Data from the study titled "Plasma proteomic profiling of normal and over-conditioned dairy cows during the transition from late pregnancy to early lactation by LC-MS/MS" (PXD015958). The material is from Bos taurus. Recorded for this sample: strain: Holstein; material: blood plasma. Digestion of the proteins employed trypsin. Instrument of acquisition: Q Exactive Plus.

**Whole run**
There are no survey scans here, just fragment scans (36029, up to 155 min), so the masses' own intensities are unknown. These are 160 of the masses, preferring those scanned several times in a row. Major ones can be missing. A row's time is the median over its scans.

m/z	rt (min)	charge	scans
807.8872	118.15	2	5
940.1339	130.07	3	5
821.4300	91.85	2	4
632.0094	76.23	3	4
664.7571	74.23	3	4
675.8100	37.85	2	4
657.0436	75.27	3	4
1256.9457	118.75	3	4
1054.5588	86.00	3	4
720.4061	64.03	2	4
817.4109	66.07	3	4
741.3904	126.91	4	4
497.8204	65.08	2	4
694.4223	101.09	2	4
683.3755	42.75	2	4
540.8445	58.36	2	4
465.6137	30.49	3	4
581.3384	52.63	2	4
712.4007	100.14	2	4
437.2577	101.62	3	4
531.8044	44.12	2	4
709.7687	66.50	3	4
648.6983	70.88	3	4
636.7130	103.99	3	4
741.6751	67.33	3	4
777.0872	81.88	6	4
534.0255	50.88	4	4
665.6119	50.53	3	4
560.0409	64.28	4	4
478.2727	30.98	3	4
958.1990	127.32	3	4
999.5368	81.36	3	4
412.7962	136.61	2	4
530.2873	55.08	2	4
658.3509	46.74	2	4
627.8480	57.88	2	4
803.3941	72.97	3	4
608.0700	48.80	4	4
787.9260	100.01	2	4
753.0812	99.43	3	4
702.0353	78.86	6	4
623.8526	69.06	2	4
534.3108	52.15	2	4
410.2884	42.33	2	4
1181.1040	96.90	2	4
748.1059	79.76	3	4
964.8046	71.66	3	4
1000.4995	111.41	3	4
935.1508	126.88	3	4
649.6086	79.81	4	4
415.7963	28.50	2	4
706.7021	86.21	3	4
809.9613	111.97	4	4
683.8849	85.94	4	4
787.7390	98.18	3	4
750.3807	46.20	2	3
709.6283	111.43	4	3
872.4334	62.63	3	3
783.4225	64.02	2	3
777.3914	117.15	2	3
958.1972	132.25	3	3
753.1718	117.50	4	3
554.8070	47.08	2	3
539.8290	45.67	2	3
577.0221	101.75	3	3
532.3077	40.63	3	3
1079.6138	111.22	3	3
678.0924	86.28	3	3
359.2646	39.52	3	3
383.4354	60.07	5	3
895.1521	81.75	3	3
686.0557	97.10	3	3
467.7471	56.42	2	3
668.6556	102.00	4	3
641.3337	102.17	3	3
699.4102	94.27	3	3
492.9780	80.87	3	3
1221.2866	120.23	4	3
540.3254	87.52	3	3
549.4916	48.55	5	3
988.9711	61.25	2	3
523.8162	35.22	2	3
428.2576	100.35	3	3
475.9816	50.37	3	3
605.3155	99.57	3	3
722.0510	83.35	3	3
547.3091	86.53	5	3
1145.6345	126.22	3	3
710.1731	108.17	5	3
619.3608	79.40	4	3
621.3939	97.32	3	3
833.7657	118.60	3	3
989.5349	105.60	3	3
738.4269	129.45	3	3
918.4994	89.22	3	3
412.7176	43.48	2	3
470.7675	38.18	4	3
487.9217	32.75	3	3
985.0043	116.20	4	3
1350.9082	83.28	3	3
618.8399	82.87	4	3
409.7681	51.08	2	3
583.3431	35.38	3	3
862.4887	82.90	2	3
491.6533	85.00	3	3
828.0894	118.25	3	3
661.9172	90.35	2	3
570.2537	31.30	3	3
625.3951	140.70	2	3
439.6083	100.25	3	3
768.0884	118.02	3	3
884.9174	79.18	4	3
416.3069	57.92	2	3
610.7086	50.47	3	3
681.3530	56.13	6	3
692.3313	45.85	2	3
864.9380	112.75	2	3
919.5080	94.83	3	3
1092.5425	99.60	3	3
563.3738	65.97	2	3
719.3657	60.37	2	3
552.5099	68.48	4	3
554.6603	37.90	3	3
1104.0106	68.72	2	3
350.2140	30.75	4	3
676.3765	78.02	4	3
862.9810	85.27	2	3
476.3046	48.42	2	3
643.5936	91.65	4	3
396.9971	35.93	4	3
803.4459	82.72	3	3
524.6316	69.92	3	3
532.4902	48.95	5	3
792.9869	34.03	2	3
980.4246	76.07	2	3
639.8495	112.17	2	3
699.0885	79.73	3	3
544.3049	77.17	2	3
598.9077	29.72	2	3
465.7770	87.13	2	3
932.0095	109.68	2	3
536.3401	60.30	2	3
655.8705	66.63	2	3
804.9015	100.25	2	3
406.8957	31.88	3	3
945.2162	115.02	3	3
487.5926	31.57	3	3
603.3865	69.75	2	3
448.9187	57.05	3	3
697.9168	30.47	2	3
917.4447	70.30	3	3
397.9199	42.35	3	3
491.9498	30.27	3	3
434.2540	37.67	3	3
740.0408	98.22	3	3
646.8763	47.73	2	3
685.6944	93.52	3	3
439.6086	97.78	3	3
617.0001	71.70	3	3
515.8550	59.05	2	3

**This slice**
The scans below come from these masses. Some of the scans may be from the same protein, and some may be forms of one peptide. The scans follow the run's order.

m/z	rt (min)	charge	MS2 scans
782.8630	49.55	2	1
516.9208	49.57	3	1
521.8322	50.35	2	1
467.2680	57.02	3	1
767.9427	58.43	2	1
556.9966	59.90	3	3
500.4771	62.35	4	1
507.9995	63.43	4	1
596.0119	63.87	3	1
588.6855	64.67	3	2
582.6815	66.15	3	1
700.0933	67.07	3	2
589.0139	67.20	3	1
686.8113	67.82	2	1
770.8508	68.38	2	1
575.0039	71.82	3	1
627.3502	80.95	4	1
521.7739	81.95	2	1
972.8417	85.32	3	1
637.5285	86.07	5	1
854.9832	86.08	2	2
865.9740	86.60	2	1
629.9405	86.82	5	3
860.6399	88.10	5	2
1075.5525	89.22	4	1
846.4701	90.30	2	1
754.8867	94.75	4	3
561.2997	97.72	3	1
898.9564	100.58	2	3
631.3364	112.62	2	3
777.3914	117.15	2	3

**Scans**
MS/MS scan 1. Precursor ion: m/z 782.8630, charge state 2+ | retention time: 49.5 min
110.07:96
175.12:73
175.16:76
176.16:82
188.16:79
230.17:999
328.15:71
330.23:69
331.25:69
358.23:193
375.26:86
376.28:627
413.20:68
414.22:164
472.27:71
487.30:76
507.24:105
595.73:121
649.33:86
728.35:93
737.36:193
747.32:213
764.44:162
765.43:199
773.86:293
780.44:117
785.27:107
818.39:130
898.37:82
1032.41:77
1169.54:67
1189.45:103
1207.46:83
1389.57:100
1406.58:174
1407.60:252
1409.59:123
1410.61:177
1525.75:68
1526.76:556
Annotation: [(376.28, "y1 +K[TMT6plex]"), (780.44, "y4 +QFE"), (358.23, "b1 +[TMT6plex]-Q"), (472.27, "b2 +N"), (785.27, "b4 +C[Carbamidomethyl]D[Cation:Ca]"), (1189.45, "b7 +QFE"), (487.30, "y2-H2O"), (595.73, "y7-NH3++"), (330.23, "a1"), (773.86, "precursor-H2O++"), (230.17, "cleaved tag")]
Candidate: [TMT6plex]-QNC[Carbamidomethyl]DQFEK[TMT6plex] and a calcium ion in place of two protons (+37.947 Da), position not fixed by the fragments 0.90

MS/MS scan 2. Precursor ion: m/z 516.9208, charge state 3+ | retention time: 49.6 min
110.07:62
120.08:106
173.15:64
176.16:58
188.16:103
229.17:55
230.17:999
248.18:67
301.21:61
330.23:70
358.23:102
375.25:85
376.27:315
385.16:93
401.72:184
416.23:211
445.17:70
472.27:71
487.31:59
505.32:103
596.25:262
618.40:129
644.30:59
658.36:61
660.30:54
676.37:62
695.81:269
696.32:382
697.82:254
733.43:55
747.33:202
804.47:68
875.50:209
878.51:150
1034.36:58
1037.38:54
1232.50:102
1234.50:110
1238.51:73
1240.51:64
Annotation: no ion series assigned
Candidate: no confident match

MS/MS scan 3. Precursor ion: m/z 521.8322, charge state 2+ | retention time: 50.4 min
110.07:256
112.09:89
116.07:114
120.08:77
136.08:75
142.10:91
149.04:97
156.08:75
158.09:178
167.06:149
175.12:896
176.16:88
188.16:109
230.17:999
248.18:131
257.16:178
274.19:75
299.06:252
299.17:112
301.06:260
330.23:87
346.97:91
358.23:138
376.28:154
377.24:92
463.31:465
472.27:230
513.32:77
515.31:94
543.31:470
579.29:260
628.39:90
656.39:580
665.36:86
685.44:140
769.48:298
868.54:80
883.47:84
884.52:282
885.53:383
Annotation: [(175.12, "y1 +R"), (274.19, "y2 +V"), (685.44, "y6"), (358.23, "b1 +[TMT6plex]-Q"), (472.27, "b2 +N"), (543.31, "b3 +A"), (656.39, "b4 +L"), (769.48, "b5 +I"), (868.54, "b6 +V"), (158.09, "y1-NH3"), (257.16, "y2-NH3"), (330.23, "a1"), (515.31, "a3"), (628.39, "a4"), (513.32, "precursor-NH3++"), (299.17, "int(NAL)"), (112.09, "imm R-NH3"), (230.17, "cleaved tag")]
Candidate: [TMT6plex]-QNALIVR 0.50 or [TMT6plex]-QNALLVR 0.50

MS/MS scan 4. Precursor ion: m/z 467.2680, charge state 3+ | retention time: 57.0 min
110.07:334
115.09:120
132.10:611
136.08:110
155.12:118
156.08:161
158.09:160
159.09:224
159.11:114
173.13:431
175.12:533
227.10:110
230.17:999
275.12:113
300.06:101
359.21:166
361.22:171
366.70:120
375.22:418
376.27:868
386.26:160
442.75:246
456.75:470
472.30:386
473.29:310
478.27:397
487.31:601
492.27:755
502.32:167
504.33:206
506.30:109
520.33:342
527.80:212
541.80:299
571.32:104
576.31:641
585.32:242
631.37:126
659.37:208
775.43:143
Annotation: [(132.10, "y1 +L"), (375.22, "b4++"), (456.75, "b5++ +Y"), (492.27, "b6++ +A"), (541.80, "b7++ +V"), (585.32, "b8++ +S"), (506.30, "b2-NH3"), (366.70, "b4-NH3++"), (576.31, "b8-H2O++"), (110.07, "imm H"), (136.08, "imm Y"), (230.17, "cleaved tag")]
Candidate: [TMT6plex]-RHPEYAVSVL 0.99

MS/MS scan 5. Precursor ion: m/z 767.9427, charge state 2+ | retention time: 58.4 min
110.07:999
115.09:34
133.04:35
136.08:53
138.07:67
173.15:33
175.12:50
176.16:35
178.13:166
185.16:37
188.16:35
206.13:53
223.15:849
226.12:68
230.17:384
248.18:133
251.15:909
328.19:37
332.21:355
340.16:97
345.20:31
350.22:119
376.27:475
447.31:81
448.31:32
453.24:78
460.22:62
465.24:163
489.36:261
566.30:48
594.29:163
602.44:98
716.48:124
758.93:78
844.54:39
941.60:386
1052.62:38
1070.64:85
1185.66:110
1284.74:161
Annotation: [(376.27, "y1 +K[TMT6plex]"), (489.36, "y2 +I"), (602.44, "y3 +L"), (716.48, "y4 +N"), (844.54, "y5 +Q"), (941.60, "y6 +P"), (1070.64, "y7 +E"), (1185.66, "y8 +D"), (1284.74, "y9 +V"), (251.15, "b2 +HL"), (350.22, "b3 +V"), (465.24, "b4 +D"), (594.29, "b5 +E"), (1052.62, "y7-H2O"), (332.21, "b3-H2O"), (223.15, "a2"), (566.30, "a5"), (758.93, "precursor-H2O++"), (226.12, "int(PQ)"), (328.19, "int(LVD)"), (340.16, "int(PQN)"), (453.24, "int(PQNL)"), (110.07, "imm H"), (230.17, "cleaved tag")]
Candidate: HLVDEPQNLIK[TMT6plex] 0.99

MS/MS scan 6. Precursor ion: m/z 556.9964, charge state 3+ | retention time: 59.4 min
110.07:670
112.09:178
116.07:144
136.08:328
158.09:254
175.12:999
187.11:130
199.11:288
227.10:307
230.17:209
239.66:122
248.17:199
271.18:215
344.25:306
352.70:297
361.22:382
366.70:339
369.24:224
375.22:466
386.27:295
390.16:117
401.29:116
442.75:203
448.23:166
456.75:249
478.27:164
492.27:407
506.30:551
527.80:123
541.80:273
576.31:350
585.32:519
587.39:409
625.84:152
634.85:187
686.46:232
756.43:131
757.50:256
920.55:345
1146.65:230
Compared with scan 4, the neutral mass is about 269.19 Da heavier. The peaks in common include scan 4's b4++, b5++, b6++, b7++ and b8++. Shifted by that mass: scan 4's y1 to 401.29 (y3 here).
Annotation: [(175.12, "y1 +R"), (401.29, "y3 +LL"), (587.39, "y5 +SV"), (686.46, "y6 +V"), (920.55, "y8 +YA"), (1146.65, "y10 +PE"), (386.27, "b1 +[TMT6plex]-R"), (375.22, "b4++ +HPE"), (456.75, "b5++ +Y"), (492.27, "b6++ +A"), (541.80, "b7++ +V"), (585.32, "b8++ +S"), (634.85, "b9++ +V"), (158.09, "y1-NH3"), (271.18, "y2-NH3"), (506.30, "b2-NH3"), (366.70, "b4-NH3++"), (448.23, "b5-NH3++"), (576.31, "b8-H2O++"), (625.84, "b9-H2O++"), (187.11, "int(VS)"), (199.11, "int(PE-CO)"), (227.10, "int(PE)"), (390.16, "int(PEY)"), (110.07, "imm H"), (112.09, "imm R-NH3"), (136.08, "imm Y"), (230.17, "cleaved tag")]
Candidate: [TMT6plex]-RHPEYAVSVLLR 0.99

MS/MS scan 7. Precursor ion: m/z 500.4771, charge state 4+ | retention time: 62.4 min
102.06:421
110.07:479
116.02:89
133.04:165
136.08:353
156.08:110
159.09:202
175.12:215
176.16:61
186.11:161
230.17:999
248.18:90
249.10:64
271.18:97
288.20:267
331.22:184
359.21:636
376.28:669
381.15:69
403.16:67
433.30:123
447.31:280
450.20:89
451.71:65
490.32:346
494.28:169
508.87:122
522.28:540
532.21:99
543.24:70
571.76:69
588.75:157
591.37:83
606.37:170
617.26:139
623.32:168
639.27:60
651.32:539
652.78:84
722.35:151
Annotation: [(376.28, "y1 +K[TMT6plex]"), (447.31, "y2 +A"), (532.21, "y6++"), (588.75, "y7++ +L"), (639.27, "y8++ +T"), (359.21, "b1 +[TMT6plex]-E"), (522.28, "b2 +Y"), (651.32, "b3 +E"), (331.22, "a1"), (494.28, "a2"), (623.32, "a3"), (102.06, "imm E"), (133.04, "imm C(cam)"), (136.08, "imm Y"), (230.17, "cleaved tag")]
Candidate: [TMT6plex]-EYEATLEEC[Carbamidomethyl]C[Carbamidomethyl]AK[TMT6plex] with a calcium ion in place of two protons (+37.947 Da); the site is not settled 0.90

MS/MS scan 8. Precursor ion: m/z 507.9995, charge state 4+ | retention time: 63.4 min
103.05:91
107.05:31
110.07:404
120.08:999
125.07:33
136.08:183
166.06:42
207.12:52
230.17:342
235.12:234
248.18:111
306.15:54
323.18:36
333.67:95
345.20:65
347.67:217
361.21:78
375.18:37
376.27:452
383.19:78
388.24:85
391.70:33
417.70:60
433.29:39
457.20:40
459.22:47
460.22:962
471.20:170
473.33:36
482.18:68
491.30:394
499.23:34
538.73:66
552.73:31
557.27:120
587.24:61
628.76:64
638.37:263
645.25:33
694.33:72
Annotation: no ion series assigned
Candidate: unknown

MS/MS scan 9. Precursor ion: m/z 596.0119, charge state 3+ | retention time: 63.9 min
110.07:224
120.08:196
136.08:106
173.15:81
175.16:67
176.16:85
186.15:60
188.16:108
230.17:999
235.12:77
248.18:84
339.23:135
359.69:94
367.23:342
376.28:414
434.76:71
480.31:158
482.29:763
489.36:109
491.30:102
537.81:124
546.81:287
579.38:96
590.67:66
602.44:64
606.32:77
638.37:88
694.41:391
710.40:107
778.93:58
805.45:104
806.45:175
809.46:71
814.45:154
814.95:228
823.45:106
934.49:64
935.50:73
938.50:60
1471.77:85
Annotation: no ion series assigned
Candidate: no peptide assigned

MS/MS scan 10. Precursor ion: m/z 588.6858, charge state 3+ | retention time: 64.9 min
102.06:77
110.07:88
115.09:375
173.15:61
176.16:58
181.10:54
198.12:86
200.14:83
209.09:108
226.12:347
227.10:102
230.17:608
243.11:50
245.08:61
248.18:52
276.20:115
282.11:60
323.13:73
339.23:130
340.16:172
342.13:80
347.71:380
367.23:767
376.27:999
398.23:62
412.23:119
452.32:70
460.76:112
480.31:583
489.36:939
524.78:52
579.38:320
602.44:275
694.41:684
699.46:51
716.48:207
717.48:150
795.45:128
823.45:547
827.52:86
Against scan 5, the neutral mass is about 229.16 Da heavier. Recurring here: scan 5's y1, y2, y3 and y4. Shifted by that mass: scan 5's b2 to 480.31, b3 to 579.38, b4 to 694.41, b5 to 823.45.
Annotation: [(376.27, "y1 +K[TMT6plex]"), (489.36, "y2 +I"), (602.44, "y3 +L"), (716.48, "y4 +N"), (367.23, "b1 +[TMT6plex]-H"), (480.31, "b2 +L"), (579.38, "b3 +V"), (694.41, "b4 +D"), (347.71, "b4++"), (823.45, "b5 +E"), (412.23, "b5++"), (460.76, "b6++ +P"), (524.78, "b7++ +Q"), (699.46, "y4-NH3"), (827.52, "y5-NH3"), (339.23, "a1"), (452.32, "a2"), (795.45, "a5"), (198.12, "int(PQ-CO)"), (209.09, "int(EP-H2O)"), (226.12, "int(PQ)"), (227.10, "int(EP)"), (243.11, "int(QN)"), (245.08, "int(DE)"), (340.16, "int(PQN)"), (342.13, "int(DEP)"), (102.06, "imm E"), (110.07, "imm H"), (230.17, "cleaved tag")]
Candidate: [TMT6plex]-HLVDEPQNLIK[TMT6plex] 0.99

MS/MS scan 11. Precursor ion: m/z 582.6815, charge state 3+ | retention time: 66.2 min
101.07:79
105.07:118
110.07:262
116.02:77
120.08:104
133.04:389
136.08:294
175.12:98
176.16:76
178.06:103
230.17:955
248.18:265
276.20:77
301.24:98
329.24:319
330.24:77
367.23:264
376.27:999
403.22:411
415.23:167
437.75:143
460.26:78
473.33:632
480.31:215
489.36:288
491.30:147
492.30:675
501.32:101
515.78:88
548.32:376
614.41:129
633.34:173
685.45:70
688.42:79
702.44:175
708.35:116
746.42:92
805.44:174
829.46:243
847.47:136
Against scan 10, the neutral mass is about 18.01 Da lighter. Recurring here: scan 10's b1, b2, y1 and y2. Moved by the same mass, divided by the ion's charge: scan 10's b5 to 805.44, b5++ to 403.22, b7++ to 515.78.
Annotation: [(376.27, "y1 +K[TMT6plex]"), (489.36, "y2 +I"), (367.23, "b1 +[TMT6plex]-H"), (480.31, "b2 +L"), (805.44, "b5 +VD[Dehydrated]E"), (403.22, "b5++"), (515.78, "b7++ +PQ"), (101.07, "imm Q"), (110.07, "imm H"), (230.17, "cleaved tag")]
Candidate: [TMT6plex]-HLVD[Dehydrated]EPQNLIK[TMT6plex] 0.55 or [TMT6plex]-HLVDE[Dehydrated]PQNLIK[TMT6plex] 0.35

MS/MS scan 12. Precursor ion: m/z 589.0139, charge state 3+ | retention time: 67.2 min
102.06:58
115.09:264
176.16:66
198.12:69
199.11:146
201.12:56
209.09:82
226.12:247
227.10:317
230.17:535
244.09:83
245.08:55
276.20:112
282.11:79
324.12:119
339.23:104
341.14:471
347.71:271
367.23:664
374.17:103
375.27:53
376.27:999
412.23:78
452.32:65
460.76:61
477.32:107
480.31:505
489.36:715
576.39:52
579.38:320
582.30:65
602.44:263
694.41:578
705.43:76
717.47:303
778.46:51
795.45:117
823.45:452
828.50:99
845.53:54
Relative to scan 10, this peptide measures about 0.98 Da heavier. Shared peaks include that scan's b4, b4++, b5, b5++, b6++, y1, y2 and y3. Moved by the same mass: scan 10's y4 to 717.47.
Annotation: [(376.27, "y1 +K[TMT6plex]"), (489.36, "y2 +I"), (602.44, "y3 +L"), (717.47, "y4 +N[Deamidated]"), (845.53, "y5 +Q"), (367.23, "b1 +[TMT6plex]-H"), (480.31, "b2 +L"), (579.38, "b3 +V"), (694.41, "b4 +D"), (347.71, "b4++"), (823.45, "b5 +E"), (412.23, "b5++"), (460.76, "b6++ +P"), (582.30, "b8++ +QN[Deamidated]"), (828.50, "y5-NH3"), (339.23, "a1"), (452.32, "a2"), (795.45, "a5"), (198.12, "int(PQ-CO)"), (199.11, "int(EP-CO)"), (209.09, "int(EP-H2O)"), (226.12, "int(PQ)"), (227.10, "int(EP)"), (244.09, "int(QN[Deamidated])"), (245.08, "int(DE)"), (341.14, "int(PQN[Deamidated])"), (102.06, "imm E"), (230.17, "cleaved tag")]
Candidate: [TMT6plex]-HLVDEPQN[Deamidated]LIK[TMT6plex] 0.99

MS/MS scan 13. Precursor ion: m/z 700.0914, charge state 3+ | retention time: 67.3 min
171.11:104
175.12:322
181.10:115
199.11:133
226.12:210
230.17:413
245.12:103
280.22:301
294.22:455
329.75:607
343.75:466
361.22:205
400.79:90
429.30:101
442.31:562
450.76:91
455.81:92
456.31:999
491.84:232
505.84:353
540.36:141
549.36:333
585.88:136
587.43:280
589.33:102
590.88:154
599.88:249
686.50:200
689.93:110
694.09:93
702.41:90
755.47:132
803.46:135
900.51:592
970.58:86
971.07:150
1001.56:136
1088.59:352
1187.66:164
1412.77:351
Annotation: [(175.12, "y1 +R"), (361.22, "y3 +VS"), (589.33, "y5 +VE"), (702.41, "y6 +L"), (803.46, "y7 +T"), (900.51, "y8 +P"), (450.76, "y8++"), (1001.56, "y9 +T"), (1088.59, "y10 +S"), (1187.66, "y11 +V"), (1412.77, "y13 +PQ"), (587.43, "b1 +[TMT6plex]-K[TMT6plex]"), (294.22, "b1++"), (686.50, "b2 +V"), (343.75, "b2++"), (456.31, "b4++ +PQ"), (505.84, "b5++ +V"), (549.36, "b6++ +S"), (599.88, "b7++ +T"), (755.47, "b10++ +PTL"), (245.12, "y2-NH3"), (590.88, "b7-H2O++"), (689.93, "b9-H2O++"), (694.09, "precursor-H2O+++"), (171.11, "int(TP-CO)"), (181.10, "int(TP-H2O)"), (199.11, "int(TP)"), (226.12, "int(PQ)"), (230.17, "cleaved tag")]
Candidate: [TMT6plex]-K[TMT6plex]VPQVSTPTLVEVSR 0.99

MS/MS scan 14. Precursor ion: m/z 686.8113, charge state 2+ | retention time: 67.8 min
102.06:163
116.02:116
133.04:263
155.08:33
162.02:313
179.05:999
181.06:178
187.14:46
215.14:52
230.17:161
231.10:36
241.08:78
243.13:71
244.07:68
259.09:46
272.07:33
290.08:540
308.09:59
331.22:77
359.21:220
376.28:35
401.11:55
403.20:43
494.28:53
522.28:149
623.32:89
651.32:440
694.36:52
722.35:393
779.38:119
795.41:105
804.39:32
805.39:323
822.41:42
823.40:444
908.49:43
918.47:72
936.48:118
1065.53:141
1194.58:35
Relative to scan 7, the neutral mass is about 626.27 Da lighter. Recurring here: that scan's b1, b2 and b3.
Annotation: [(179.05, "y1 +C[Carbamidomethyl]"), (308.09, "y2 +E"), (359.21, "b1 +[TMT6plex]-E"), (522.28, "b2 +Y"), (651.32, "b3 +E"), (722.35, "b4 +A"), (823.40, "b5 +T"), (936.48, "b6 +L"), (1065.53, "b7 +E"), (1194.58, "b8 +E"), (290.08, "y2-H2O"), (805.39, "b5-H2O"), (918.47, "b6-H2O"), (331.22, "a1"), (494.28, "a2"), (623.32, "a3"), (694.36, "a4"), (795.41, "a5"), (908.49, "a6"), (187.14, "int(TL-CO)"), (215.14, "int(TL)"), (231.10, "int(EE-CO)"), (241.08, "int(EE-H2O)"), (243.13, "int(LE)"), (259.09, "int(EE)"), (102.06, "imm E"), (133.04, "imm C(cam)"), (230.17, "cleaved tag")]
Candidate: [TMT6plex]-EYEATLEEC[Carbamidomethyl] 0.99

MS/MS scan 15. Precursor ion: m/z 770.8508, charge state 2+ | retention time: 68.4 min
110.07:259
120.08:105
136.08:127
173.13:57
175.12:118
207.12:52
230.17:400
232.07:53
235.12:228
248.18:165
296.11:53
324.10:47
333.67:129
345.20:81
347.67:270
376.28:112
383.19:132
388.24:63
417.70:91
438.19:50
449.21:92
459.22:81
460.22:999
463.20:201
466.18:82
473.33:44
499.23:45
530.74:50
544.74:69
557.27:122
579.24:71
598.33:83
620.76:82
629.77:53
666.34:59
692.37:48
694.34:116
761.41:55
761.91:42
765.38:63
Annotation: [(345.20, "b1 +[TMT6plex]-D"), (460.22, "b2 +D"), (557.27, "b3 +P"), (694.34, "b4 +H"), (765.38, "b5 +A"), (383.19, "b5++"), (463.20, "b6++ +C[Carbamidomethyl]"), (544.74, "b7++ +Y"), (579.24, "b8-H2O++"), (629.77, "b9-H2O++"), (666.34, "a4"), (207.12, "int(PH-CO)"), (232.07, "int(AC[Carbamidomethyl])"), (235.12, "int(PH)"), (296.11, "int(C[Carbamidomethyl]Y-CO)"), (324.10, "int(C[Carbamidomethyl]Y)"), (466.18, "int(PHAC[Carbamidomethyl])"), (110.07, "imm H"), (120.08, "imm F"), (136.08, "imm Y"), (230.17, "cleaved tag")]
Candidate: [TMT6plex]-DDPHAC[Carbamidomethyl]YSTVF 0.99

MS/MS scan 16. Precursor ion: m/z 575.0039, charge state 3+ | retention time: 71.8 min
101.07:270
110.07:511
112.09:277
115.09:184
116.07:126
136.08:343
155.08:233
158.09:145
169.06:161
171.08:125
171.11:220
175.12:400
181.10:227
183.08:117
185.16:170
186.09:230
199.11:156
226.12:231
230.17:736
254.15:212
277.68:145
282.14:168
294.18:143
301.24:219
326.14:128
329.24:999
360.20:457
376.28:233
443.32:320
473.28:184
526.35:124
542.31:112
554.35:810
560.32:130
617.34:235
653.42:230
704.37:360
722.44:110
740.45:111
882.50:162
Annotation: [(175.12, "y1 +R"), (882.50, "y8"), (329.24, "b1 +[TMT6plex]-V"), (554.35, "b3 +PQ"), (653.42, "b4 +V"), (740.45, "b5 +S"), (158.09, "y1-NH3"), (722.44, "b5-H2O"), (301.24, "a1"), (526.35, "a3"), (101.07, "imm Q"), (112.09, "imm R-NH3"), (230.17, "cleaved tag")]
Candidate: [TMT6plex]-VPQVSTPTLVEVS[Dehydrated]R 0.15 or [TMT6plex]-VPQVSTPT[Dehydrated]LVEVSR 0.10 or [TMT6plex]-VPQVSTPTLVE[Dehydrated]VSR 0.05

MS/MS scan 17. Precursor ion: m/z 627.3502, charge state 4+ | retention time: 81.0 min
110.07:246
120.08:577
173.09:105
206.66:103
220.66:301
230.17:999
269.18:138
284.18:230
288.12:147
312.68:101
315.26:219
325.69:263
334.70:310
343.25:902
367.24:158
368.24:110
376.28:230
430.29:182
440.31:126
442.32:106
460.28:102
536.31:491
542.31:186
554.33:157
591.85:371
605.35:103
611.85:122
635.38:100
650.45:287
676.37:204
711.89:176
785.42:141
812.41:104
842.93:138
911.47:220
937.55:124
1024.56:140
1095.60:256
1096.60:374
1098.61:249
Annotation: [(376.28, "y1 +K[TMT6plex]"), (536.31, "y2 +C[Carbamidomethyl]"), (635.38, "y3 +V"), (554.33, "y5++ +K[TMT6plex]D"), (611.85, "y6++ +D"), (676.37, "y7++ +E"), (711.89, "y8++ +A"), (785.42, "y9++ +F"), (842.93, "y10++ +D"), (343.25, "b1 +[TMT6plex]-L"), (440.31, "b2 +P"), (650.45, "b4 +PL"), (937.55, "b7 +TAD"), (315.26, "a1"), (173.09, "int(TA)"), (288.12, "int(TAD)"), (120.08, "imm F"), (230.17, "cleaved tag")]
Candidate: [TMT6plex]-LPPLTADFAEDK[TMT6plex]DVC[Carbamidomethyl]K[TMT6plex] 0.99

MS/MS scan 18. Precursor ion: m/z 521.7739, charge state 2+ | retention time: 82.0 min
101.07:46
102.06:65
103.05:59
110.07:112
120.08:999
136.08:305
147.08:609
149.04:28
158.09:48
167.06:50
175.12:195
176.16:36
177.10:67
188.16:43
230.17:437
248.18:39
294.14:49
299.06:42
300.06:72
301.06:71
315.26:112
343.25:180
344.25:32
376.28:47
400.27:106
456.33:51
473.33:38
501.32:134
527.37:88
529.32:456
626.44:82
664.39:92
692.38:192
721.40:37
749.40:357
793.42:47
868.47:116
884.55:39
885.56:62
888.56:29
Annotation: [(147.08, "y1 +Q"), (294.14, "y2 +F"), (343.25, "b1 +[TMT6plex]-L"), (400.27, "b2 +G"), (529.32, "b3 +E"), (692.38, "b4 +Y"), (749.40, "b5 +G"), (315.26, "a1"), (501.32, "a3"), (664.39, "a4"), (721.40, "a5"), (101.07, "imm Q"), (102.06, "imm E"), (120.08, "imm F"), (136.08, "imm Y"), (230.17, "cleaved tag")]
Candidate: [TMT6plex]-LGEYGFQ 0.98

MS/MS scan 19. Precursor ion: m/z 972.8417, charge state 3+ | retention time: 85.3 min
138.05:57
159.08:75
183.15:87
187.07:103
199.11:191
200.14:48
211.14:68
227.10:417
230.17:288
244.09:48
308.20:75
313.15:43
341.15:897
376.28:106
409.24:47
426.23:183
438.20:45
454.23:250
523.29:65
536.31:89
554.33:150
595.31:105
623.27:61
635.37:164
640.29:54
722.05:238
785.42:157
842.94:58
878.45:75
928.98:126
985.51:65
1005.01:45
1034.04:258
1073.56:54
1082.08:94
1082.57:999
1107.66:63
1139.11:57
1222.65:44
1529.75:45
Against scan 17, this peptide measures about 410.13 Da heavier. Shared peaks include that scan's y1, y2, y3, y5++, y9++ and y10++.
Annotation: [(376.28, "y1 +K[TMT6plex]"), (536.31, "y2 +C[Carbamidomethyl]"), (635.37, "y3 +V"), (1107.66, "y5 +K[TMT6plex]D"), (554.33, "y5++"), (785.42, "y9++"), (842.94, "y10++ +D"), (878.45, "y11++ +A"), (928.98, "y12++ +T"), (985.51, "y13++ +L"), (1034.04, "y14++ +P"), (1082.57, "y15++ +P"), (1139.11, "y16++ +L"), (187.07, "b2 +DA"), (640.29, "b6"), (1073.56, "y15-H2O++"), (623.27, "b6-NH3"), (159.08, "a2"), (183.15, "int(IP-CO)"), (199.11, "int(PE-CO)"), (211.14, "int(IP)"), (227.10, "int(PE)"), (244.09, "int(EN)"), (308.20, "int(LPP)"), (341.15, "int(PEN)"), (409.24, "int(PPLT)"), (454.23, "int(IPEN)"), (595.31, "int(PPLTAD)"), (230.17, "cleaved tag")]
Candidate: DAIPENLPPLTADFAEDK[TMT6plex]DVC[Carbamidomethyl]K[TMT6plex] 0.99

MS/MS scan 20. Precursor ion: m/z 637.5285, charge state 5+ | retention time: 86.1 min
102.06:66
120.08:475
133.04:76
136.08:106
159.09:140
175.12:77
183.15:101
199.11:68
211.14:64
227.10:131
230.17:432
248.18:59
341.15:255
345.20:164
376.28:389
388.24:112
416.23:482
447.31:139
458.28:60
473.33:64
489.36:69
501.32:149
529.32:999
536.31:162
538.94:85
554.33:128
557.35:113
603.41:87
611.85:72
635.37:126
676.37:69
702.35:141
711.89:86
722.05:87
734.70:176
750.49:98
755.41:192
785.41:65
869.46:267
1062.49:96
Compared with scan 19, the neutral mass is about 267.10 Da heavier. Recurring here: scan 19's y1, y2, y3 and y5++.
Annotation: [(376.28, "y1 +K[TMT6plex]"), (536.31, "y2 +C[Carbamidomethyl]"), (635.37, "y3 +V"), (554.33, "y5++ +K[TMT6plex]D"), (611.85, "y6++ +D"), (676.37, "y7++ +E"), (711.89, "y8++ +A"), (702.35, "y14+++"), (734.70, "y15+++ +P"), (345.20, "b1 +[TMT6plex]-D"), (416.23, "b2 +A"), (529.32, "b3 +I"), (755.41, "b5 +PE"), (869.46, "b6 +N"), (388.24, "a2"), (501.32, "a3"), (183.15, "int(IP-CO)"), (199.11, "int(PE-CO)"), (211.14, "int(IP)"), (227.10, "int(PE)"), (341.15, "int(PEN)"), (102.06, "imm E"), (120.08, "imm F"), (133.04, "imm C(cam)"), (230.17, "cleaved tag")]
Candidate: [TMT6plex]-DAIPENLPPLTADFAEDK[TMT6plex]DVC[Carbamidomethyl]K[TMT6plex] and a calcium ion in place of two protons (+37.947 Da), position not fixed by the fragments 0.90

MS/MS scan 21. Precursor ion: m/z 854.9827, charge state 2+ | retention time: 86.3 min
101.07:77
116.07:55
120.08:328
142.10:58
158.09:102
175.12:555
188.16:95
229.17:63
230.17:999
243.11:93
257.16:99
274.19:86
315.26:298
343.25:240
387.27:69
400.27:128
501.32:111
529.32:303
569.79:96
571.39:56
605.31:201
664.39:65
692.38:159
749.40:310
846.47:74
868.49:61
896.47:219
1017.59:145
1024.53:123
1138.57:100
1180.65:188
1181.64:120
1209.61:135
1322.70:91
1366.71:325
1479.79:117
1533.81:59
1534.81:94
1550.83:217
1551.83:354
Compared with scan 18, the neutral mass is about 666.42 Da heavier. Recurring here: scan 18's b1, b2, b3, b4 and b5.
Annotation: [(175.12, "y1 +R"), (274.19, "y2 +V"), (387.27, "y3 +I"), (571.39, "y5 +AL"), (1017.59, "y9"), (1180.65, "y10 +Y"), (1366.71, "y12 +GE"), (343.25, "b1 +[TMT6plex]-L"), (400.27, "b2 +G"), (529.32, "b3 +E"), (692.38, "b4 +Y"), (749.40, "b5 +G"), (896.47, "b6 +F"), (1024.53, "b7 +Q"), (1138.57, "b8 +N"), (1209.61, "b9 +A"), (1322.70, "b10 +L"), (158.09, "y1-NH3"), (257.16, "y2-NH3"), (315.26, "a1"), (501.32, "a3"), (664.39, "a4"), (846.47, "precursor-NH3++"), (243.11, "int(QN)"), (101.07, "imm Q"), (120.08, "imm F"), (230.17, "cleaved tag")]
Candidate: [TMT6plex]-LGEYGFQNALIVR 0.99

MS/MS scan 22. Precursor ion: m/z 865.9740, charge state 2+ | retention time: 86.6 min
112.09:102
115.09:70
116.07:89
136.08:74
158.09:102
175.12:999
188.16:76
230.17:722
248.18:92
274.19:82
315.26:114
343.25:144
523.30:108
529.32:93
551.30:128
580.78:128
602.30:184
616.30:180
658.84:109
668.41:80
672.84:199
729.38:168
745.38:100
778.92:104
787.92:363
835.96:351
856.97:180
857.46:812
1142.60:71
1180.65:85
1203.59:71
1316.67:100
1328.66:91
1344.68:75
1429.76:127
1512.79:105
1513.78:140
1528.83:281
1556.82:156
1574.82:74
Annotation: [(175.12, "y1 +R"), (274.19, "y2 +V"), (1180.65, "y10"), (343.25, "b1 +[TMT6plex]-L"), (551.30, "b3 +GE[Cation:Na]"), (1344.68, "b10"), (1556.82, "b12 +IV"), (158.09, "y1-NH3"), (668.41, "y6-NH3"), (315.26, "a1"), (523.30, "a3"), (1316.67, "a10"), (1528.83, "a12"), (856.97, "precursor-H2O++"), (857.46, "precursor-NH3++"), (112.09, "imm R-NH3"), (136.08, "imm Y"), (230.17, "cleaved tag")]
Candidate: [TMT6plex]-LGEYGFQNALIVR, carrying a sodium ion in place of a proton (+21.982 Da) at an undetermined site 0.40

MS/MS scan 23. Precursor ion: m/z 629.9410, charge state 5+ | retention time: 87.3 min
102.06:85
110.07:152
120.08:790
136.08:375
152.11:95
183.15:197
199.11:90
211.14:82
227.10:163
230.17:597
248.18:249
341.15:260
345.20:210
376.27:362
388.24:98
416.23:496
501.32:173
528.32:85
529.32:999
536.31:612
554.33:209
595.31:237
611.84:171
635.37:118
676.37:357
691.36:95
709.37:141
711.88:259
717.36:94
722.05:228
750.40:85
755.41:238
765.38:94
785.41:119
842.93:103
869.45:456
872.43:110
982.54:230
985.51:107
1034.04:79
Relative to scan 19, the neutral mass is about 229.17 Da heavier. Recurring here: that scan's y1, y2, y3, y5++, y9++, y10++, y13++ and y14++. Shifted by that mass: that scan's b2 to 416.23, b6 to 869.45.
Annotation: [(376.27, "y1 +K[TMT6plex]"), (536.31, "y2 +C[Carbamidomethyl]"), (635.37, "y3 +V"), (750.40, "y4 +D"), (554.33, "y5++ +K[TMT6plex]"), (611.84, "y6++ +D"), (676.37, "y7++ +E"), (711.88, "y8++ +A"), (785.41, "y9++ +F"), (842.93, "y10++ +D"), (985.51, "y13++ +LTA"), (1034.04, "y14++ +P"), (722.05, "y15+++ +P"), (345.20, "b1 +[TMT6plex]-D"), (416.23, "b2 +A"), (529.32, "b3 +I"), (755.41, "b5 +PE"), (869.45, "b6 +N"), (982.54, "b7 +L"), (388.24, "a2"), (501.32, "a3"), (183.15, "int(IP-CO)"), (199.11, "int(PE-CO)"), (211.14, "int(IP)"), (227.10, "int(PE)"), (341.15, "int(PEN)"), (595.31, "int(PPLTAD)"), (717.36, "int(EDK[TMT6plex]D)"), (102.06, "imm E"), (120.08, "imm F"), (230.17, "cleaved tag")]
Candidate: [TMT6plex]-DAIPENLPPLTADFAEDK[TMT6plex]DVC[Carbamidomethyl]K[TMT6plex] 0.99

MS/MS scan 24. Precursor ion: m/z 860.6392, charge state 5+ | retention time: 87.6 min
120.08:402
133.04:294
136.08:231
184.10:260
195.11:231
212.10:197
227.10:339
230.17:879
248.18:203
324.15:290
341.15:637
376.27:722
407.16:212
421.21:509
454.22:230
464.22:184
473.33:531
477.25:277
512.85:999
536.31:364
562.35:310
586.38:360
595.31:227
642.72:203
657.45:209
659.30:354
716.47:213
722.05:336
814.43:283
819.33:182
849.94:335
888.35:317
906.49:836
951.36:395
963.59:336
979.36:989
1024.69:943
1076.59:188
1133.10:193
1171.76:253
Annotation: [(376.27, "y1 +K[TMT6plex]"), (536.31, "y2 +C[Carbamidomethyl]"), (814.43, "b10++"), (849.94, "b11++ +A"), (906.49, "b12++ +I"), (1133.10, "b16++"), (341.15, "int(PEN)"), (595.31, "int(PPLTAD)"), (120.08, "imm F"), (133.04, "imm C(cam)"), (230.17, "cleaved tag")]
Candidate: [TMT6plex]-SHC[Carbamidomethyl]IAEVEK[TMT6plex]DAIPENLPPLTADFAEDK[Succinyl]DVC[Carbamidomethyl]K[TMT6plex] 0.25

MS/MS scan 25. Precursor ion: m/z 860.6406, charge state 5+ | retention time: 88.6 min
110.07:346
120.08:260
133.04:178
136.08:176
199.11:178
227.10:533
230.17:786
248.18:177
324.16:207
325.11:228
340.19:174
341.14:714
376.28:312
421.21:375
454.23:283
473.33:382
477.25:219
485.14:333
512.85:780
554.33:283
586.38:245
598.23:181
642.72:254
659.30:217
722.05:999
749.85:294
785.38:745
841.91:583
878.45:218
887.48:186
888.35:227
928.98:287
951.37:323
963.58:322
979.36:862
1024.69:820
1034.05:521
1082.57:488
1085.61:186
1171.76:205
Annotation: [(376.28, "y1 +K[TMT6plex]"), (554.33, "y5++"), (878.45, "y11++"), (928.98, "y12++ +T"), (1034.05, "y14++ +PL"), (1082.57, "y15++ +P"), (722.05, "y15+++"), (749.85, "b10++"), (785.38, "b11++ +A"), (841.91, "b12++ +I"), (340.19, "int(IPE)"), (341.14, "int(PEN)"), (454.23, "int(IPEN)"), (110.07, "imm H"), (120.08, "imm F"), (133.04, "imm C(cam)"), (230.17, "cleaved tag")]
Candidate: [TMT6plex]-SHC[Carbamidomethyl]IAEVEK[Succinyl]DAIPENLPPLTADFAEDK[TMT6plex]DVC[Carbamidomethyl]K[TMT6plex] 0.40

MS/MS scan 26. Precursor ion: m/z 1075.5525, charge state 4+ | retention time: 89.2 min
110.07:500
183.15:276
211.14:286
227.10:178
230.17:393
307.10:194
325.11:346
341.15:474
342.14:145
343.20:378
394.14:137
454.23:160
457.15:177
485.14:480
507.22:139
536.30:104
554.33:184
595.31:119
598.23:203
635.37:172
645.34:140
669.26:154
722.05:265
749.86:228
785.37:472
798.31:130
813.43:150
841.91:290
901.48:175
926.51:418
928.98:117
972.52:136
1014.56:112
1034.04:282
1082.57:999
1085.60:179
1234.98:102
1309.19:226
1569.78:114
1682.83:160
Annotation: [(536.30, "y2 +C[Carbamidomethyl]K[TMT6plex]"), (635.37, "y3 +V"), (554.33, "y5++ +K[TMT6plex]D"), (928.98, "y12++"), (1034.04, "y14++ +PL"), (1082.57, "y15++ +P"), (722.05, "y15+++"), (1309.19, "y19++"), (749.86, "b10++"), (785.37, "b11++ +A"), (1682.83, "b12 +I"), (841.91, "b12++"), (183.15, "int(IP-CO)"), (211.14, "int(IP)"), (227.10, "int(PE)"), (341.15, "int(PEN)"), (454.23, "int(IPEN)"), (595.31, "int(PPLTAD)"), (110.07, "imm H"), (230.17, "cleaved tag")]
Candidate: [TMT6plex]-SHC[Carbamidomethyl]IAEVEK[Succinyl]DAIPENLPPLTADFAEDK[TMT6plex]DVC[Carbamidomethyl]K[TMT6plex] 0.35

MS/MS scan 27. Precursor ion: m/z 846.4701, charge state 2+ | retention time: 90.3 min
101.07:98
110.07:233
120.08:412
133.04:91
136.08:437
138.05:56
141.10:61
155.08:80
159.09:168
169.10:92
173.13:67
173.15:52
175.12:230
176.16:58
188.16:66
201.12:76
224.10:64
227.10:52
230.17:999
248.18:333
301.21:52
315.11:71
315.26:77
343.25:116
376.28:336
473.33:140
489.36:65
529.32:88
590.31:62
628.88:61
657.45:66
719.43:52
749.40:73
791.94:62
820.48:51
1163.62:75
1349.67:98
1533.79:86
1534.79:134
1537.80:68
Annotation: [(175.12, "y1 +R"), (1163.62, "y10"), (1349.67, "y12 +GE"), (343.25, "b1 +[TMT6plex]-L"), (529.32, "b3 +GE"), (749.40, "b5 +YG"), (315.26, "a1"), (101.07, "imm Q"), (120.08, "imm F"), (136.08, "imm Y"), (230.17, "cleaved tag")]
Candidate: [TMT6plex]-LGEYGFQN[Ammonia-loss]ALIVR 0.20 or [TMT6plex]-LGEYGFQ[Ammonia-loss]NALIVR 0.15

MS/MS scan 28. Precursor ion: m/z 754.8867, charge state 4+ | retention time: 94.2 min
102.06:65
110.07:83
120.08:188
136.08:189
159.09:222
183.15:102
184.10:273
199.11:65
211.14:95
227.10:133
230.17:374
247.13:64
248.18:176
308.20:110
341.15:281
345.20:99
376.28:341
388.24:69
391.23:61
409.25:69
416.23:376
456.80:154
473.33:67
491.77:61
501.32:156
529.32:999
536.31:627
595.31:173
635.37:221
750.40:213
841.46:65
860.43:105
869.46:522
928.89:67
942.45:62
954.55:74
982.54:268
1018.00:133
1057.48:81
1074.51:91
Annotation: [(376.28, "y1 +K[TMT6plex]"), (536.31, "y2 +C[Carbamidomethyl]"), (635.37, "y3 +V"), (750.40, "y4 +D"), (1018.00, "y15++"), (345.20, "b1 +[TMT6plex]-D"), (416.23, "b2 +A"), (529.32, "b3 +I"), (869.46, "b6 +PEN"), (982.54, "b7 +L"), (388.24, "a2"), (501.32, "a3"), (841.46, "a6"), (954.55, "a7"), (183.15, "int(IP-CO)"), (199.11, "int(PE-CO)"), (211.14, "int(IP)"), (227.10, "int(PE)"), (308.20, "int(LPP)"), (341.15, "int(PEN)"), (595.31, "int(PPLTAD)"), (102.06, "imm E"), (120.08, "imm F"), (230.17, "cleaved tag")]
Candidate: [TMT6plex]-DAIPENLPPLTADFAEDK[Succinyl]DVC[Carbamidomethyl]K[TMT6plex] 0.35

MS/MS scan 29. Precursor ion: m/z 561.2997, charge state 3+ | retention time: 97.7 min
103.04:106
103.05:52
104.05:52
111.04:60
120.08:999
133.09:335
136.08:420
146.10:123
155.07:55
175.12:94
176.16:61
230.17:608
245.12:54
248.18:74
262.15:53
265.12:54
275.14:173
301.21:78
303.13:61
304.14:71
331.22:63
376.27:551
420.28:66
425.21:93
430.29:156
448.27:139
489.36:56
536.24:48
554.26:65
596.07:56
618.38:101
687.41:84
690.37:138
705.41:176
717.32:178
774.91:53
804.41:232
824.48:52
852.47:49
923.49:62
Annotation: [(175.12, "y1 +R"), (262.15, "y2 +S"), (425.21, "y3 +Y"), (554.26, "y4 +E"), (717.32, "y5 +Y"), (301.21, "b1 +[TMT6plex]-A"), (448.27, "b2 +F"), (618.38, "b4 +LG"), (705.41, "b5 +S"), (245.12, "y2-NH3"), (536.24, "y4-H2O"), (687.41, "b5-H2O"), (420.28, "a2"), (120.08, "imm F"), (136.08, "imm Y"), (230.17, "cleaved tag")]
Candidate: [TMT6plex]-AFLGSFLYEYSR 0.99

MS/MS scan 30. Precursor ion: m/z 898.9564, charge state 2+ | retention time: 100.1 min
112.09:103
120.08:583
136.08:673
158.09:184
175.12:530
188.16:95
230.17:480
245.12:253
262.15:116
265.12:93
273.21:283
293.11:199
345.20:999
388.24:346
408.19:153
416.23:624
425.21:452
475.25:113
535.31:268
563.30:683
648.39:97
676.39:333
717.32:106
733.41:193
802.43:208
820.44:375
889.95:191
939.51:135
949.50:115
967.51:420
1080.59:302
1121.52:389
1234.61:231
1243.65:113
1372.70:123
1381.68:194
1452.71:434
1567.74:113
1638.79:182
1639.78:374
Compared with scan 29, this peptide measures about 115.02 Da heavier. The peaks in common include that scan's y1, y2, y3 and y5. Moved by the same mass: scan 29's b1 to 416.23 (b2 here), b2 to 563.30 (b3 here), b4 to 733.41 (b5 here), b5 to 820.44 (b6 here).
Annotation: [(175.12, "y1 +R"), (262.15, "y2 +S"), (425.21, "y3 +Y"), (717.32, "y5 +YE"), (1121.52, "y9"), (1234.61, "y10 +L"), (1381.68, "y11 +F"), (1452.71, "y12 +A"), (345.20, "b1 +[TMT6plex]-D"), (416.23, "b2 +A"), (563.30, "b3 +F"), (676.39, "b4 +L"), (733.41, "b5 +G"), (820.44, "b6 +S"), (967.51, "b7 +F"), (1080.59, "b8 +L"), (1243.65, "b9 +Y"), (1372.70, "b10 +E"), (158.09, "y1-NH3"), (245.12, "y2-NH3"), (408.19, "y3-NH3"), (802.43, "b6-H2O"), (949.50, "b7-H2O"), (388.24, "a2"), (535.31, "a3"), (648.39, "a4"), (939.51, "a7"), (889.95, "precursor-H2O++"), (265.12, "int(YE-CO)"), (293.11, "int(YE)"), (112.09, "imm R-NH3"), (120.08, "imm F"), (136.08, "imm Y"), (230.17, "cleaved tag")]
Candidate: [TMT6plex]-DAFLGSFLYEYSR 0.99

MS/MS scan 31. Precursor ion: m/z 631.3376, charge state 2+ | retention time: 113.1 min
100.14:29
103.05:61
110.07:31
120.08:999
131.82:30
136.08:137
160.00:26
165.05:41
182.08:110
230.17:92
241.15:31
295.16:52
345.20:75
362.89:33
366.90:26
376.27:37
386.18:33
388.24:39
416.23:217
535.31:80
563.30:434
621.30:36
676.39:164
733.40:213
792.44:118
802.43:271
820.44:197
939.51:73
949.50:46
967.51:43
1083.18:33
Against scan 30, this peptide measures about 535.24 Da lighter. Shared peaks include scan 30's b1, b2, b3, b4, b5, b6 and b7. Moved by the same mass: that scan's y5 to 182.08 (y1 here).
Annotation: [(182.08, "y1 +Y"), (295.16, "y2 +L"), (345.20, "b1 +[TMT6plex]-D"), (416.23, "b2 +A"), (563.30, "b3 +F"), (676.39, "b4 +L"), (733.40, "b5 +G"), (820.44, "b6 +S"), (967.51, "b7 +F"), (802.43, "b6-H2O"), (949.50, "b7-H2O"), (388.24, "a2"), (535.31, "a3"), (792.44, "a6"), (939.51, "a7"), (120.08, "imm F"), (136.08, "imm Y"), (230.17, "cleaved tag")]
Candidate: [TMT6plex]-DAFLGSFLY 0.99

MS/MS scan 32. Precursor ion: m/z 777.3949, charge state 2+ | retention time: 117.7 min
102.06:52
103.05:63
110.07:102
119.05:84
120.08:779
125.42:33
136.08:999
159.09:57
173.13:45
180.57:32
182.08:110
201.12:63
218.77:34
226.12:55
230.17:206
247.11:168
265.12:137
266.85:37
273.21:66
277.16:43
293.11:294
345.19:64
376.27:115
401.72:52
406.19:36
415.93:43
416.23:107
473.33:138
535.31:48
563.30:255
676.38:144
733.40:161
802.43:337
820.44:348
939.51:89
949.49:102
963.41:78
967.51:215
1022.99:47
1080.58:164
Relative to scan 30, this peptide measures about 243.12 Da lighter. Shared peaks include that scan's b1, b2, b3, b4, b5, b6, b7 and b8.
Annotation: [(182.08, "y1 +Y"), (345.19, "b1 +[TMT6plex]-D"), (416.23, "b2 +A"), (563.30, "b3 +F"), (676.38, "b4 +L"), (733.40, "b5 +G"), (820.44, "b6 +S"), (967.51, "b7 +F"), (1080.58, "b8 +L"), (293.11, "y2-H2O"), (802.43, "b6-H2O"), (949.49, "b7-H2O"), (535.31, "a3"), (939.51, "a7"), (277.16, "int(LY)"), (406.19, "int(LYE)"), (102.06, "imm E"), (120.08, "imm F"), (136.08, "imm Y"), (230.17, "cleaved tag")]
Candidate: [TMT6plex]-DAFLGSFLYEY 0.90

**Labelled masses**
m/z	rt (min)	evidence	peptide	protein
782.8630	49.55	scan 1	[TMT6plex]-QNC[Carbamidomethyl]DQFEK[TMT6plex] and a calcium ion in place of two protons (+37.947 Da), position not fixed by the fragments	ALB
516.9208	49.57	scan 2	unknown	-
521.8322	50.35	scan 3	[TMT6plex]-QNALIVR (I or L uncertain)	ALB
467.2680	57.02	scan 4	[TMT6plex]-RHPEYAVSVL	ALB
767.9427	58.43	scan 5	HLVDEPQNLIK[TMT6plex]	ALB
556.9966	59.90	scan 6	[TMT6plex]-RHPEYAVSVLLR	ALB
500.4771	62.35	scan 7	[TMT6plex]-EYEATLEEC[Carbamidomethyl]C[Carbamidomethyl]AK[TMT6plex] with a calcium ion in place of two protons (+37.947 Da); the site is not settled	ALB
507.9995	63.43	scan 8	unknown	-
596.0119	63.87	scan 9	unknown	-
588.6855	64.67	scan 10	[TMT6plex]-HLVDEPQNLIK[TMT6plex]	ALB
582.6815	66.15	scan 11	[TMT6plex]-HLVD[Dehydrated]EPQNLIK[TMT6plex] (site uncertain)	ALB
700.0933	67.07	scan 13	[TMT6plex]-K[TMT6plex]VPQVSTPTLVEVSR	ALB
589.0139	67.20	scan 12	[TMT6plex]-HLVDEPQN[Deamidated]LIK[TMT6plex]	ALB
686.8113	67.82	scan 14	[TMT6plex]-EYEATLEEC[Carbamidomethyl]	ALB
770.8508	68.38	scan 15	[TMT6plex]-DDPHAC[Carbamidomethyl]YSTVF	ALB
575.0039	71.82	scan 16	[TMT6plex]-VPQVSTPTLVEVS[Dehydrated]R (only a guess)	ALB, if the peptide is right
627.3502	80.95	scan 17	[TMT6plex]-LPPLTADFAEDK[TMT6plex]DVC[Carbamidomethyl]K[TMT6plex]	ALB
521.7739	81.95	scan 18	[TMT6plex]-LGEYGFQ	ALB
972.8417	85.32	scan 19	DAIPENLPPLTADFAEDK[TMT6plex]DVC[Carbamidomethyl]K[TMT6plex]	ALB
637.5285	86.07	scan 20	[TMT6plex]-DAIPENLPPLTADFAEDK[TMT6plex]DVC[Carbamidomethyl]K[TMT6plex] plus a calcium ion in place of two protons (+37.947 Da), site not determined	ALB
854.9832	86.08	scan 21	[TMT6plex]-LGEYGFQNALIVR	ALB
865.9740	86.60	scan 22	[TMT6plex]-LGEYGFQNALIVR and a sodium ion in place of a proton (+21.982 Da), position not fixed by the fragments (only a guess)	ALB, if the peptide is right
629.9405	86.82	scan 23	[TMT6plex]-DAIPENLPPLTADFAEDK[TMT6plex]DVC[Carbamidomethyl]K[TMT6plex]	ALB
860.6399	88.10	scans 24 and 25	[TMT6plex]-SHC[Carbamidomethyl]IAEVEK[Succinyl]DAIPENLPPLTADFAEDK[TMT6plex]DVC[Carbamidomethyl]K[TMT6plex] (only a guess)	ALB, if the peptide is right
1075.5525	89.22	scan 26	[TMT6plex]-SHC[Carbamidomethyl]IAEVEK[Succinyl]DAIPENLPPLTADFAEDK[TMT6plex]DVC[Carbamidomethyl]K[TMT6plex] (only a guess)	ALB, if the peptide is right
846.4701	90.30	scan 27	[TMT6plex]-LGEYGFQN[Ammonia-loss]ALIVR (only a guess)	ALB, if the peptide is right
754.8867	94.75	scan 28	[TMT6plex]-DAIPENLPPLTADFAEDK[Succinyl]DVC[Carbamidomethyl]K[TMT6plex] (only a guess)	ALB, if the peptide is right
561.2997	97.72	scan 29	[TMT6plex]-AFLGSFLYEYSR	ALB
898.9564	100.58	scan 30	[TMT6plex]-DAFLGSFLYEYSR	ALB
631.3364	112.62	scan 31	[TMT6plex]-DAFLGSFLY	ALB
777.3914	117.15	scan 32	[TMT6plex]-DAFLGSFLYEY	ALB

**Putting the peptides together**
- Scans 1, 3, 4, 5, 6, 7, 10, 11, 12, 13, 14, 15, 17, 18, 19, 20, 21, 23, 29, 30, 31 and 32: 17 peptides of Albumin (ALB, P02769). These scans cover residues 319-340, 347-371, 375-397, 402-433 and 437-451 of its 607 residues. Scans 16, 22, 24, 25, 26, 27 and 28 may belong here too.